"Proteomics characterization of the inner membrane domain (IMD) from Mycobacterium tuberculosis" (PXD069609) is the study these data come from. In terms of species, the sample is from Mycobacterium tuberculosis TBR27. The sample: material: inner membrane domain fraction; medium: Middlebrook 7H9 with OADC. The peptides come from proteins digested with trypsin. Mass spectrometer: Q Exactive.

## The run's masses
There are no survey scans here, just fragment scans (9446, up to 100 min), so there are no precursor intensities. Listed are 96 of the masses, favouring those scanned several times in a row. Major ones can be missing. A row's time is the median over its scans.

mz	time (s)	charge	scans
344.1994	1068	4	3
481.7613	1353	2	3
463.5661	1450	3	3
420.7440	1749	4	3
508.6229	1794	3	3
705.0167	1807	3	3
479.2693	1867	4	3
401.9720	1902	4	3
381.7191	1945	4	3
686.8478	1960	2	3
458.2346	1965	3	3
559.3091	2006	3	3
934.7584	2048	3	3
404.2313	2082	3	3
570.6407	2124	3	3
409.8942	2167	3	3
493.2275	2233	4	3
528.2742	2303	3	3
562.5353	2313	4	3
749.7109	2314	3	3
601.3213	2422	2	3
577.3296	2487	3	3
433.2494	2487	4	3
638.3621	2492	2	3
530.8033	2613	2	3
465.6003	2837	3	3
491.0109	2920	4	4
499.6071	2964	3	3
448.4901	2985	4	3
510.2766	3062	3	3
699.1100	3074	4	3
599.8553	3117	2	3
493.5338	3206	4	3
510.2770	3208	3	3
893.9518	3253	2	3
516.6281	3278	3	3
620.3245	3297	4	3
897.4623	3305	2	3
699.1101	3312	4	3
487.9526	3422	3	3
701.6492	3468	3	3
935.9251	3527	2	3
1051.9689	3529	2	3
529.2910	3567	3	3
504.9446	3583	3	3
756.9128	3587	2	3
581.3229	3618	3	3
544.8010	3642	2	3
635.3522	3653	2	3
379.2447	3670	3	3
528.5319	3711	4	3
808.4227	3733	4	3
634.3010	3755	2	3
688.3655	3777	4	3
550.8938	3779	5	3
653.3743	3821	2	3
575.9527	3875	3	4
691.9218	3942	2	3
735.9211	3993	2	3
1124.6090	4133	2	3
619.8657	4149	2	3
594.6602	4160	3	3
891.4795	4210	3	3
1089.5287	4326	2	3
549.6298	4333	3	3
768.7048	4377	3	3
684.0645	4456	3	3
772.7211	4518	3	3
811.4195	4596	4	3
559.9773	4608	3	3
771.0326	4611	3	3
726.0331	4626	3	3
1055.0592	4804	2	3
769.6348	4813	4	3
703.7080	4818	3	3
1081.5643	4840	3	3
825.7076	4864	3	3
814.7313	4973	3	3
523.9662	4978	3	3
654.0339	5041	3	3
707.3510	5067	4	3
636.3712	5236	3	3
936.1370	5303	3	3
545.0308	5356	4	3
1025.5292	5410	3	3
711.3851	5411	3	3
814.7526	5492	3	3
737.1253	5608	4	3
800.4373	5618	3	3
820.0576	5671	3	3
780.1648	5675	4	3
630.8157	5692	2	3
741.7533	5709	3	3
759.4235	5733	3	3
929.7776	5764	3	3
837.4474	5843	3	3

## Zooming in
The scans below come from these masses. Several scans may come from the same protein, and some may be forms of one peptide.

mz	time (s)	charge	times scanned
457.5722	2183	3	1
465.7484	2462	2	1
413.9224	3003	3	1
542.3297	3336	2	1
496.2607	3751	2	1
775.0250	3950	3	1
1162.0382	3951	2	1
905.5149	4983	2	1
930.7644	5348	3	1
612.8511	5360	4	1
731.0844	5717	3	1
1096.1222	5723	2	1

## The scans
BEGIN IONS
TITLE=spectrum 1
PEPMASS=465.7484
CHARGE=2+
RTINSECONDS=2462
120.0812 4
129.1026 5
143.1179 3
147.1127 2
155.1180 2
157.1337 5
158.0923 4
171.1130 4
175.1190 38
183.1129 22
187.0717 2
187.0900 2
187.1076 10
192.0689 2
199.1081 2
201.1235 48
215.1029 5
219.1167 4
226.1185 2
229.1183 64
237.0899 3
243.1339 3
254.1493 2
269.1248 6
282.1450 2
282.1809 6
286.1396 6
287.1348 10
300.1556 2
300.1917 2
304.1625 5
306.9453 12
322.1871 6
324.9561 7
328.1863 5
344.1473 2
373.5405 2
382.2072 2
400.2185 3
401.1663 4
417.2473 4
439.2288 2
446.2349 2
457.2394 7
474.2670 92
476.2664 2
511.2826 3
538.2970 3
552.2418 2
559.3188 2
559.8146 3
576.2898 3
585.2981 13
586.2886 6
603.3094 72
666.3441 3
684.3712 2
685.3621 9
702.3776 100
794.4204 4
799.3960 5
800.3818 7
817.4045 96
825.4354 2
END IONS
Proposed peptides:
- IDVEGLER | 99%
Protein: FkbM family methyltransferase (DSJ38_21140, A0A045K7L3)
Matched peaks: y1 at 175.1190 | y2 at 304.1625 | y3 at 417.2473 | y4 at 474.2670 | y5 at 603.3094 | y6 at 702.3776 | y7 at 817.4045 | b2 at 229.1183 | b3 at 328.1863 | y1-NH3 at 158.0923 | y2-NH3 at 287.1348 | y3-NH3 at 400.2185 | y5-H2O at 585.2981 | y5-NH3 at 586.2886 | y6-H2O at 684.3712 | y7-H2O at 799.3960 | y7-NH3 at 800.3818 | a2 at 201.1235 | a3 at 300.1917 | GL-CO internal at 143.1179 | GL internal at 171.1130 | EG internal at 187.0717 | DV-CO internal at 187.1076 | DV internal at 215.1029 | LE internal at 243.1339 | EGL-H2O internal at 282.1450 | VEG internal at 286.1396 | EGL internal at 300.1556 | DVE internal at 344.1473 | DVEG internal at 401.1663

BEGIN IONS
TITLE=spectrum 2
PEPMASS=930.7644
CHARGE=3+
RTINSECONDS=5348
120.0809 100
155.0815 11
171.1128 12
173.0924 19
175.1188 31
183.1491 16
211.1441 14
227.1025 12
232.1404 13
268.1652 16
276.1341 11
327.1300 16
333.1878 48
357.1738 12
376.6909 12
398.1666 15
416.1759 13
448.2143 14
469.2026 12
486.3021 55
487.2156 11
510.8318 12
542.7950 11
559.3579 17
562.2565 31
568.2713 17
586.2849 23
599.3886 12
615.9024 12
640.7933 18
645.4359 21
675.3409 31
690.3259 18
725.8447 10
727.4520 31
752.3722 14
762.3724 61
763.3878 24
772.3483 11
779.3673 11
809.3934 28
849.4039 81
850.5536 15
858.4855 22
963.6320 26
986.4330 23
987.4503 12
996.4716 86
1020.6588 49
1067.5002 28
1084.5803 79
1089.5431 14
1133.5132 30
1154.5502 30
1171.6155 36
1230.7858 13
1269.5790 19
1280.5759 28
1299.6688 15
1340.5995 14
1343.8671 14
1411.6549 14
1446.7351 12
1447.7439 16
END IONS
Proposed peptides:
- TAAGDAVGEVDFFVAADSAFSSLNDTGR | 99%
Protein: FkbM family methyltransferase (DSJ38_21140, A0A045K7L3)
Matched peaks: y1 at 175.1188 | y2 at 232.1404 | y3 at 333.1878 | y4 at 448.2143 | y5 at 562.2565 | y6 at 675.3409 | y7 at 762.3724 | y8 at 849.4039 | y9 at 996.4716 | y10 at 1067.5002 | y11 at 1154.5502 | y12 at 1269.5790 | y13 at 1340.5995 | y14 at 1411.6549 | b2 at 173.0924 | b5 at 416.1759 | b6 at 487.2156 | b7 at 586.2849 | b9 at 772.3483 | b11 at 986.4330 | b12 at 1133.5132 | b13 at 1280.5759 | b2-H2O at 155.0815 | b5-H2O at 398.1666 | b6-H2O at 469.2026 | b7-H2O at 568.2713 | AV internal at 171.1128 | AVGE internal at 357.1738 | immonium F at 120.0809 | y7 isotope at 763.3878 | b11 isotope at 987.4503
Further peaks fit a co-eluting peptide: LIRPVATVLGPLLFQSPEMGALPTLR/3 at m/z 930.54, with y4 at 486.3021 | y5 at 599.3886 | y7 at 727.4520 | b8 at 850.5536 | y8 at 858.4855 | b9 at 963.6320 | b10 at 1020.6588 | y10 at 1084.5803 | y11 at 1171.6155 | b12 at 1230.7858 | y12 at 1299.6688 | b13 at 1343.8671 | y13 at 1446.7351

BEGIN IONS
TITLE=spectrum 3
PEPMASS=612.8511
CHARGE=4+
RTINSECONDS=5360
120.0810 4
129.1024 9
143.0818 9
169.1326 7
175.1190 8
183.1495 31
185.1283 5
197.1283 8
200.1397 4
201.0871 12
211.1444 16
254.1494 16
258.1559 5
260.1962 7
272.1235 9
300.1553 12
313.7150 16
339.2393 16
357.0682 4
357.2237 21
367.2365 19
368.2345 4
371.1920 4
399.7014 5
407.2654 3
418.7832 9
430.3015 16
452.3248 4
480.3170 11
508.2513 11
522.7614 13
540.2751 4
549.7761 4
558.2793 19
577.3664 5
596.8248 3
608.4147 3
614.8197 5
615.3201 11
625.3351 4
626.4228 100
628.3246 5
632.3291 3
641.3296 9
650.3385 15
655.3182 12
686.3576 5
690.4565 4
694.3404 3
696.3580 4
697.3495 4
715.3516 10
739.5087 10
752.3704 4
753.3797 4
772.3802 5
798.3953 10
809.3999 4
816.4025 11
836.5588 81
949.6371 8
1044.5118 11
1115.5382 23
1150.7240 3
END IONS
Proposed peptides:
- TRVPC(cam)TTLDALAAELPLPVGLLK | 99%
Protein: FkbM family methyltransferase (DSJ38_21140, A0A045K7L3)
Matched peaks: y2 at 260.1962 | y4 at 430.3015 | y6 at 626.4228 | y6²⁺ at 313.7150 | y7 at 739.5087 | y8 at 836.5588 | y8²⁺ at 418.7832 | y9 at 949.6371 | b2 at 258.1559 | b3 at 357.2237 | b6 at 715.3516 | b7 at 816.4025 | b9 at 1044.5118 | b9²⁺ at 522.7614 | b10²⁺ at 558.2793 | b11²⁺ at 614.8197 | b12²⁺ at 650.3385 | y1-H2O at 129.1024 | b6-H2O at 697.3495 | b7-H2O at 798.3953 | b7-H2O²⁺ at 399.7014 | b12-H2O²⁺ at 641.3296 | AA internal at 143.0818 | VP-CO internal at 169.1326 | LP-CO internal at 183.1495 | AL internal at 185.1283 | VP internal at 197.1283 | AE internal at 201.0871 | LP internal at 211.1444 | PVG internal at 254.1494 | AAE internal at 272.1235 | LDA internal at 300.1553 | LPVG internal at 367.2365 | DALA internal at 371.1920 | PLPV internal at 407.2654 | PVGLL internal at 480.3170 | PLPVGL internal at 577.3664 | LPVG internal isotope at 368.2345

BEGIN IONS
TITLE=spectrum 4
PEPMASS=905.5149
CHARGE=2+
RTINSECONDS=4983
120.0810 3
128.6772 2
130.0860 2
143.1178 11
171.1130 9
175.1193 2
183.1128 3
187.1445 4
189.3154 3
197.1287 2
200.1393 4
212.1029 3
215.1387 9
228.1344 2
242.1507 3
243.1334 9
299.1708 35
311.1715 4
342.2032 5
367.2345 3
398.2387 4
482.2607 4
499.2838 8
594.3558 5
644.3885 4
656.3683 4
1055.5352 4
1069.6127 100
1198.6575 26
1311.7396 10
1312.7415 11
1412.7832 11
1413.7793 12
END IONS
Proposed peptides:
- GLQVTLEPGSAIAWIVR | 99%
Protein: FkbM family methyltransferase (DSJ38_21140, A0A045K7L3)
Matched peaks: y1 at 175.1193 | y5 at 644.3885 | y10 at 1069.6127 | y11 at 1198.6575 | y12 at 1311.7396 | y12²⁺ at 656.3683 | y13 at 1412.7832 | b2 at 171.1130 | b3 at 299.1708 | b4 at 398.2387 | b5 at 499.2838 | b5-NH3 at 482.2607 | b6-H2O at 594.3558 | a2 at 143.1178 | TL-CO internal at 187.1445 | TL-H2O internal at 197.1287 | QV-CO internal at 200.1393 | TL internal at 215.1387 | QV internal at 228.1344 | LQ internal at 242.1507 | LE internal at 243.1334 | y12 isotope at 1312.7415 | y13 isotope at 1413.7793

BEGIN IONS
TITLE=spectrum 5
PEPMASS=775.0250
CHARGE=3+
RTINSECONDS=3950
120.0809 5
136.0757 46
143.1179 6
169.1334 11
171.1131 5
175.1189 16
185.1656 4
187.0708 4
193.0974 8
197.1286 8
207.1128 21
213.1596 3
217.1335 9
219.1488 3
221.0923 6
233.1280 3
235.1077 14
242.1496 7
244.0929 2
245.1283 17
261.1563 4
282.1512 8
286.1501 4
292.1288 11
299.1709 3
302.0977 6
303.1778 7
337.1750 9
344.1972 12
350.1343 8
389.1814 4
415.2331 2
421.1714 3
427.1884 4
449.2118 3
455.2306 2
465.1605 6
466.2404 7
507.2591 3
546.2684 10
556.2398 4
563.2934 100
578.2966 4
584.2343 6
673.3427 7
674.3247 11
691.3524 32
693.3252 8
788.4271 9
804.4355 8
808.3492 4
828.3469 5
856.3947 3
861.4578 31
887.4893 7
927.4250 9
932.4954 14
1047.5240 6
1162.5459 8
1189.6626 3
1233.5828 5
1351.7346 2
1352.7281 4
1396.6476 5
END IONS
Proposed peptides:
- AYGYEPFVYADDAGLQPYQR | 99%
Protein: FkbM family methyltransferase (DSJ38_21140, A0A045K7L3)
Matched peaks: y1 at 175.1189 | y2 at 303.1778 | y3 at 466.2404 | y4 at 563.2934 | y4²⁺ at 282.1512 | y5 at 691.3524 | y6 at 804.4355 | y7 at 861.4578 | y8 at 932.4954 | y9 at 1047.5240 | y10 at 1162.5459 | y11 at 1233.5828 | y12 at 1396.6476 | b2 at 235.1077 | b3 at 292.1288 | b5 at 584.2343 | b8 at 927.4250 | y2-NH3 at 286.1501 | y3-NH3 at 449.2118 | y4-NH3 at 546.2684 | y5-NH3 at 674.3247 | a2 at 207.1128 | a5 at 556.2398 | GL-CO internal at 143.1179 | GL internal at 171.1131 | AD internal at 187.0708 | YG-CO internal at 193.0974 | PF-CO internal at 217.1335 | YG internal at 221.0923 | LQ internal at 242.1496 | DAG internal at 244.0929 | PF internal at 245.1283 | GLQ internal at 299.1709 | ADD internal at 302.0977 | PFV internal at 344.1972 | GYE internal at 350.1343 | QPY internal at 389.1814 | YADD internal at 465.1605 | PFVY internal at 507.2591 | PFVYA internal at 578.2966 | PFVYAD internal at 693.3252 | immonium F at 120.0809 | immonium Y at 136.0757

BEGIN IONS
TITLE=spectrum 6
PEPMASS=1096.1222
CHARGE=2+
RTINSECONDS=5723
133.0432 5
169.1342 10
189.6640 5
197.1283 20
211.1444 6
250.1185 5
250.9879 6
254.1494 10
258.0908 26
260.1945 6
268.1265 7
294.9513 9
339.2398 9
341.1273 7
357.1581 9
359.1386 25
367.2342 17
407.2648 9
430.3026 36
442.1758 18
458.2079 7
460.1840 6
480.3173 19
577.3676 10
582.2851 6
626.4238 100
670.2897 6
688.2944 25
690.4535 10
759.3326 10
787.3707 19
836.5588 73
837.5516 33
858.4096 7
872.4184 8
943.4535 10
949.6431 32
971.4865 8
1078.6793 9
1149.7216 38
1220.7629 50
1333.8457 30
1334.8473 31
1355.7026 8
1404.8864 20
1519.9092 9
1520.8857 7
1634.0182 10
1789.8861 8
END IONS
Relative to scan 3, this peptide measures about 257.15 Da lighter. Shared peaks include that scan's y2, y4, y6, y8 and y9. Shifted by that mass: scan 3's b6 to 458.2079 (b4 here), b9 to 787.3707 (b7 here).
Proposed peptides:
- VPC(cam)TTLDALAAELPLPVGLLK | 99%
Protein: FkbM family methyltransferase (DSJ38_21140, A0A045K7L3)
Matched peaks: y2 at 260.1945 | y4 at 430.3026 | y6 at 626.4238 | y8 at 836.5588 | y9 at 949.6431 | y10 at 1078.6793 | y11 at 1149.7216 | y12 at 1220.7629 | y13 at 1333.8457 | y14 at 1404.8864 | y15 at 1519.9092 | b2 at 197.1283 | b3 at 357.1581 | b4 at 458.2079 | b7 at 787.3707 | b8 at 858.4096 | b9 at 971.4865 | b13 at 1355.7026 | a2 at 169.1342 | LP internal at 211.1444 | PVG internal at 254.1494 | PC(cam) internal at 258.0908 | PC(cam)T-H2O internal at 341.1273 | PC(cam)T internal at 359.1386 | LPVG internal at 367.2342 | PLPV internal at 407.2648 | PC(cam)TT internal at 460.1840 | PVGLL internal at 480.3173 | PLPVGL internal at 577.3676 | PC(cam)TTLD internal at 688.2944 | immonium C(cam) at 133.0432 | y8 isotope at 837.5516 | y13 isotope at 1334.8473

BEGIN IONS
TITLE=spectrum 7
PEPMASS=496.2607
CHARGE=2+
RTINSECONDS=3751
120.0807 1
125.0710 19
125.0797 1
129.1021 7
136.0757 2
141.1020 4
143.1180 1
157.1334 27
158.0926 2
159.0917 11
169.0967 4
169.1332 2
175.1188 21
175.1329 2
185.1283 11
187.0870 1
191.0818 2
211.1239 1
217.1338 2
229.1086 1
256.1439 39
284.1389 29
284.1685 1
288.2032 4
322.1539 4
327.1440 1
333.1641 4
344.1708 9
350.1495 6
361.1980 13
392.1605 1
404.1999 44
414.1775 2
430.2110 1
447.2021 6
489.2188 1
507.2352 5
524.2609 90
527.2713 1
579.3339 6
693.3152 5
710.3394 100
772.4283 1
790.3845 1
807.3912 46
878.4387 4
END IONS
Proposed peptides:
- LAPWYWR | 99%
Protein: FkbM family methyltransferase (DSJ38_21140, A0A045K7L3)
Matched peaks: y1 at 175.1188 | y2 at 361.1980 | y3 at 524.2609 | y4 at 710.3394 | y5 at 807.3912 | y5²⁺ at 404.1999 | b2 at 185.1283 | y1-NH3 at 158.0926 | y2-NH3 at 344.1708 | y3-NH3 at 507.2352 | y4-NH3 at 693.3152 | a2 at 157.1334 | AP-CO internal at 141.1020 | AP internal at 169.0967 | PW-CO internal at 256.1439 | PW internal at 284.1389 | WY-CO internal at 322.1539 | WY internal at 350.1495 | PWY internal at 447.2021 | immonium Y at 136.0757 | immonium W at 159.0917

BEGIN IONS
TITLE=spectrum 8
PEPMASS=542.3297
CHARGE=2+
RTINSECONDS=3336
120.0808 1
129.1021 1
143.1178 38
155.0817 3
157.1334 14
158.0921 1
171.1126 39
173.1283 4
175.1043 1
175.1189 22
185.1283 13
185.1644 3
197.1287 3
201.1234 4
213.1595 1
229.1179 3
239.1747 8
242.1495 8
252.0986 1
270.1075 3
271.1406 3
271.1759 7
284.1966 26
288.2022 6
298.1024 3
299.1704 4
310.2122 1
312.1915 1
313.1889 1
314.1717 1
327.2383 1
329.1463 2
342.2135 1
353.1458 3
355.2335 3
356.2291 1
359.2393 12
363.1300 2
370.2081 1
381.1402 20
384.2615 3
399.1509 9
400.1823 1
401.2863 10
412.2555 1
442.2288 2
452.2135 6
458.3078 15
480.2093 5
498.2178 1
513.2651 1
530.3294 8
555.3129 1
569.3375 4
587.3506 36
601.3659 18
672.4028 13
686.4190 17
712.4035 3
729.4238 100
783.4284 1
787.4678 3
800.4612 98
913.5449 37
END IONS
Proposed peptides:
- AVIAGAAELLR | 99%
Protein: FkbM family methyltransferase (DSJ38_21140, A0A045K7L3)
Matched peaks: y1 at 175.1189 | y2 at 288.2022 | y3 at 401.2863 | y4 at 530.3294 | y5 at 601.3659 | y6 at 672.4028 | y7 at 729.4238 | y8 at 800.4612 | y9 at 913.5449 | b2 at 171.1126 | b3 at 284.1966 | b4 at 355.2335 | b5 at 412.2555 | y1-NH3 at 158.0921 | y2-NH3 at 271.1759 | y3-NH3 at 384.2615 | y7-NH3 at 712.4035 | y8-NH3 at 783.4284 | a2 at 143.1178 | a4 at 327.2383 | IA-CO internal at 157.1334 | IA internal at 185.1283 | VI-CO internal at 185.1644 | VI internal at 213.1595 | IAG internal at 242.1495 | AGAA internal at 271.1406 | IAGA internal at 313.1889 | AEL internal at 314.1717 | GAAE internal at 329.1463

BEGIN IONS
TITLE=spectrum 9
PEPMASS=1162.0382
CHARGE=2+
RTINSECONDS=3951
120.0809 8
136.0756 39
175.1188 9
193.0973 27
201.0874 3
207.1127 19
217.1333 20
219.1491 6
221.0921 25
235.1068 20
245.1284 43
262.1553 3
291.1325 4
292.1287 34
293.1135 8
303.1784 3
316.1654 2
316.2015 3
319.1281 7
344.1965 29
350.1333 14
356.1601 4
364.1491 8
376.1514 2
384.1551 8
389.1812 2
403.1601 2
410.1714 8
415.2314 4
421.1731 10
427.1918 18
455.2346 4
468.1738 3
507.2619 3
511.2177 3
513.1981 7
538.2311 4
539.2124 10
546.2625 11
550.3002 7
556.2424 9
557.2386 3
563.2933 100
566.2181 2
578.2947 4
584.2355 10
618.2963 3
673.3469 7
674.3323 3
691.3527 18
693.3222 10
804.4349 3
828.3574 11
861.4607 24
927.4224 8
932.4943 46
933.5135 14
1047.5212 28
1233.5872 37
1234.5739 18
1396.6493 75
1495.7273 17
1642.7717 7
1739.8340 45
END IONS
Same neutral mass as scan 5, in a different charge state and at about the same time. The peaks in common include that scan's y4, y5, y6, y7, y8, y9, y11 and y12.
Proposed peptides:
- AYGYEPFVYADDAGLQPYQR | 95%
Protein: FkbM family methyltransferase (DSJ38_21140, A0A045K7L3)
Matched peaks: y1 at 175.1188 | y2 at 303.1784 | y4 at 563.2933 | y5 at 691.3527 | y6 at 804.4349 | y7 at 861.4607 | y8 at 932.4943 | y9 at 1047.5212 | y11 at 1233.5872 | y12 at 1396.6493 | y13 at 1495.7273 | y14 at 1642.7717 | y15 at 1739.8340 | b2 at 235.1068 | b3 at 292.1287 | b5 at 584.2355 | b7 at 828.3574 | b8 at 927.4224 | y4-NH3 at 546.2625 | y5-NH3 at 674.3323 | b5-H2O at 566.2181 | a2 at 207.1127 | a5 at 556.2424 | YG-CO internal at 193.0973 | PF-CO internal at 217.1333 | YG internal at 221.0921 | PF internal at 245.1284 | YE internal at 293.1135 | PFV internal at 344.1965 | GYE internal at 350.1333 | YGY internal at 384.1551 | QPY internal at 389.1812 | PFVY internal at 507.2619 | YGYE internal at 513.1981 | PFVYA internal at 578.2947 | PFVYAD internal at 693.3222 | immonium F at 120.0809 | immonium Y at 136.0756 | a5 isotope at 557.2386 | y8 isotope at 933.5135 | y11 isotope at 1234.5739

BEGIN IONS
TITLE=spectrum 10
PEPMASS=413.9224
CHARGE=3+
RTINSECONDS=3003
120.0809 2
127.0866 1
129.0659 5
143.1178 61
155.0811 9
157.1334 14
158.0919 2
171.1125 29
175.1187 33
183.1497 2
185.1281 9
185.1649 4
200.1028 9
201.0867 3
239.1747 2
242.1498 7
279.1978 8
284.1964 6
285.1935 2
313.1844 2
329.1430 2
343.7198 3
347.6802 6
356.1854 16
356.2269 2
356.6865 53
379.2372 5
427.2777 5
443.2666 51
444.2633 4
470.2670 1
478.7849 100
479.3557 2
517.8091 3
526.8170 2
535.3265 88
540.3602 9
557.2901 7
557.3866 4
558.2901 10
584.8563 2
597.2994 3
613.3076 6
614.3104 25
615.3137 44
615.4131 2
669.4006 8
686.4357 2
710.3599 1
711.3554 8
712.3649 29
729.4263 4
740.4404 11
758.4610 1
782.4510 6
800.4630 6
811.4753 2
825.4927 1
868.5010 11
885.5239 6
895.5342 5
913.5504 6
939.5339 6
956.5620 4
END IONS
Compared with scan 8, this peptide measures about 156.10 Da heavier. Shared peaks include scan 8's b2, b3 and y1. Moved by the same mass: scan 8's y3 to 557.3866 (y4 here), y4 to 686.4357 (y5 here), y7 to 885.5239 (y8 here), y8 to 956.5620 (y9 here).
Proposed peptides:
- AVIAGAAELLRR | 99%
Protein: FkbM family methyltransferase (DSJ38_21140, A0A045K7L3)
Matched peaks: y1 at 175.1187 | y4 at 557.3866 | y4²⁺ at 279.1978 | y5 at 686.4357 | y5²⁺ at 343.7198 | y6²⁺ at 379.2372 | y8 at 885.5239 | y8²⁺ at 443.2666 | y9 at 956.5620 | y9²⁺ at 478.7849 | y10²⁺ at 535.3265 | y11²⁺ at 584.8563 | b2 at 171.1125 | b3 at 284.1964 | y1-NH3 at 158.0919 | y3-NH3 at 427.2777 | y4-NH3 at 540.3602 | y5-NH3 at 669.4006 | y6-NH3 at 740.4404 | y7-NH3 at 811.4753 | y8-NH3 at 868.5010 | y9-NH3 at 939.5339 | y9-NH3²⁺ at 470.2670 | y10-NH3²⁺ at 526.8170 | a2 at 143.1178 | AG internal at 129.0659 | IA-CO internal at 157.1334 | IA internal at 185.1281 | AGA internal at 200.1028 | AE internal at 201.0867 | IAG internal at 242.1498 | IAGA internal at 313.1844 | GAAE internal at 329.1430

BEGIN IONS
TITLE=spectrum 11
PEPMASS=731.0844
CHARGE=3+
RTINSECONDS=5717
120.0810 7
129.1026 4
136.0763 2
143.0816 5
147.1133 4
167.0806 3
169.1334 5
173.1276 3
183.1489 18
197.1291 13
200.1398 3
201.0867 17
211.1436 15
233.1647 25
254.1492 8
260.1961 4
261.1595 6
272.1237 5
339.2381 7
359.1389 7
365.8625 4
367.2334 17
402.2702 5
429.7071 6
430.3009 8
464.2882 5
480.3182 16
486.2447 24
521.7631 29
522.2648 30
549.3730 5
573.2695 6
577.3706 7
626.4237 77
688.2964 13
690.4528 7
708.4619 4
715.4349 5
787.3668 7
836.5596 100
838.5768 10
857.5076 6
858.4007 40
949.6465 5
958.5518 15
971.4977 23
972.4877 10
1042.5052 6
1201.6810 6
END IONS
Same neutral mass as scan 6, at another charge and at about the same time. Recurring here: scan 6's b7, b8, b9, y2, y4, y6, y8 and y9.
Proposed peptides:
- VPC(cam)TTLDALAAELPLPVGLLK | 99%
Protein: FkbM family methyltransferase (DSJ38_21140, A0A045K7L3)
Matched peaks: y1 at 147.1133 | y2 at 260.1961 | y4 at 430.3009 | y6 at 626.4237 | y8 at 836.5596 | y9 at 949.6465 | b2 at 197.1291 | b7 at 787.3668 | b8 at 858.4007 | b9 at 971.4977 | b10 at 1042.5052 | y1-H2O at 129.1026 | a2 at 169.1334 | AA internal at 143.0816 | LP-CO internal at 183.1489 | AE internal at 201.0867 | LP internal at 211.1436 | PVG internal at 254.1492 | AAE internal at 272.1237 | PC(cam)T internal at 359.1389 | LPVG internal at 367.2334 | PLPVG internal at 464.2882 | PVGLL internal at 480.3182 | PC(cam)TTL internal at 573.2695 | PLPVGL internal at 577.3706 | PC(cam)TTLD internal at 688.2964 | b9 isotope at 972.4877

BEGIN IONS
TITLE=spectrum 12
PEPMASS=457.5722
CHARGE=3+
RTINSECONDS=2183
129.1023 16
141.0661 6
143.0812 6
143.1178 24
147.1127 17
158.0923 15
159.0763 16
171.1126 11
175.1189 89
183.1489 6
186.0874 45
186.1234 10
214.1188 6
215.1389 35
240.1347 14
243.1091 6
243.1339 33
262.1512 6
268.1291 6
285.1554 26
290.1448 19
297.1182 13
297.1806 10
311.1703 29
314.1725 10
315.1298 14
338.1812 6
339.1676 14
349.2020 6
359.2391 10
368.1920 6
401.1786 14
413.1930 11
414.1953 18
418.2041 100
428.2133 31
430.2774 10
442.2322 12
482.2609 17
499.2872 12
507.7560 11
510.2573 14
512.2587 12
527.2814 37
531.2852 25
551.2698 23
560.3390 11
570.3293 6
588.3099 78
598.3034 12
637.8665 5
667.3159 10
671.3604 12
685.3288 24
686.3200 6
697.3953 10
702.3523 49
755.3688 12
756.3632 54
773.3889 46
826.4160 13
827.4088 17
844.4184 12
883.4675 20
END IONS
Proposed peptides:
- LEANVAANGLQDR | 99%
Protein: FkbM family methyltransferase (DSJ38_21140, A0A045K7L3)
Matched peaks: y1 at 175.1189 | y2 at 290.1448 | y3 at 418.2041 | y4 at 531.2852 | y5 at 588.3099 | y6 at 702.3523 | y7 at 773.3889 | y8 at 844.4184 | b2 at 243.1339 | b3 at 314.1725 | b4 at 428.2133 | b5 at 527.2814 | y1-NH3 at 158.0923 | y3-NH3 at 401.1786 | y6-NH3 at 685.3288 | y7-NH3 at 756.3632 | y8-H2O at 826.4160 | b5-NH3 at 510.2573 | a2 at 215.1389 | a5 at 499.2872 | AA internal at 143.0812 | VA-CO internal at 143.1178 | VA internal at 171.1126 | AN internal at 186.0874 | NV-CO internal at 186.1234 | NV internal at 214.1188 | ANG internal at 243.1091 | ANV internal at 285.1554 | EAN-H2O internal at 297.1182 | EAN internal at 315.1298 | EANV internal at 414.1953

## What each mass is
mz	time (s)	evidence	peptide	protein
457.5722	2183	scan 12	LEANVAANGLQDR	FkbM family methyltransferase (A0A045K7L3)
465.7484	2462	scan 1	IDVEGLER	FkbM family methyltransferase (A0A045K7L3)
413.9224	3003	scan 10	AVIAGAAELLRR	FkbM family methyltransferase (A0A045K7L3)
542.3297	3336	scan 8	AVIAGAAELLR	FkbM family methyltransferase (A0A045K7L3)
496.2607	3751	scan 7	LAPWYWR	FkbM family methyltransferase (A0A045K7L3)
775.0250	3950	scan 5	AYGYEPFVYADDAGLQPYQR	FkbM family methyltransferase (A0A045K7L3)
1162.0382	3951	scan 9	AYGYEPFVYADDAGLQPYQR	FkbM family methyltransferase (A0A045K7L3)
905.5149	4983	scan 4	GLQVTLEPGSAIAWIVR	FkbM family methyltransferase (A0A045K7L3)
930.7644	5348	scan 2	TAAGDAVGEVDFFVAADSAFSSLNDTGR	FkbM family methyltransferase (A0A045K7L3)
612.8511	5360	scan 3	TRVPC(cam)TTLDALAAELPLPVGLLK	FkbM family methyltransferase (A0A045K7L3)
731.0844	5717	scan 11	VPC(cam)TTLDALAAELPLPVGLLK	FkbM family methyltransferase (A0A045K7L3)
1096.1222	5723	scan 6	VPC(cam)TTLDALAAELPLPVGLLK	FkbM family methyltransferase (A0A045K7L3)

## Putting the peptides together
- Scans 1, 2, 3, 4, 5, 6, 7, 8, 9, 10, 11 and 12: 10 peptides of FkbM family methyltransferase (DSJ38_21140, A0A045K7L3). These scans cover residues 82-105, 164-176, 182-209, 216-258 and 286-305 of its 321 residues.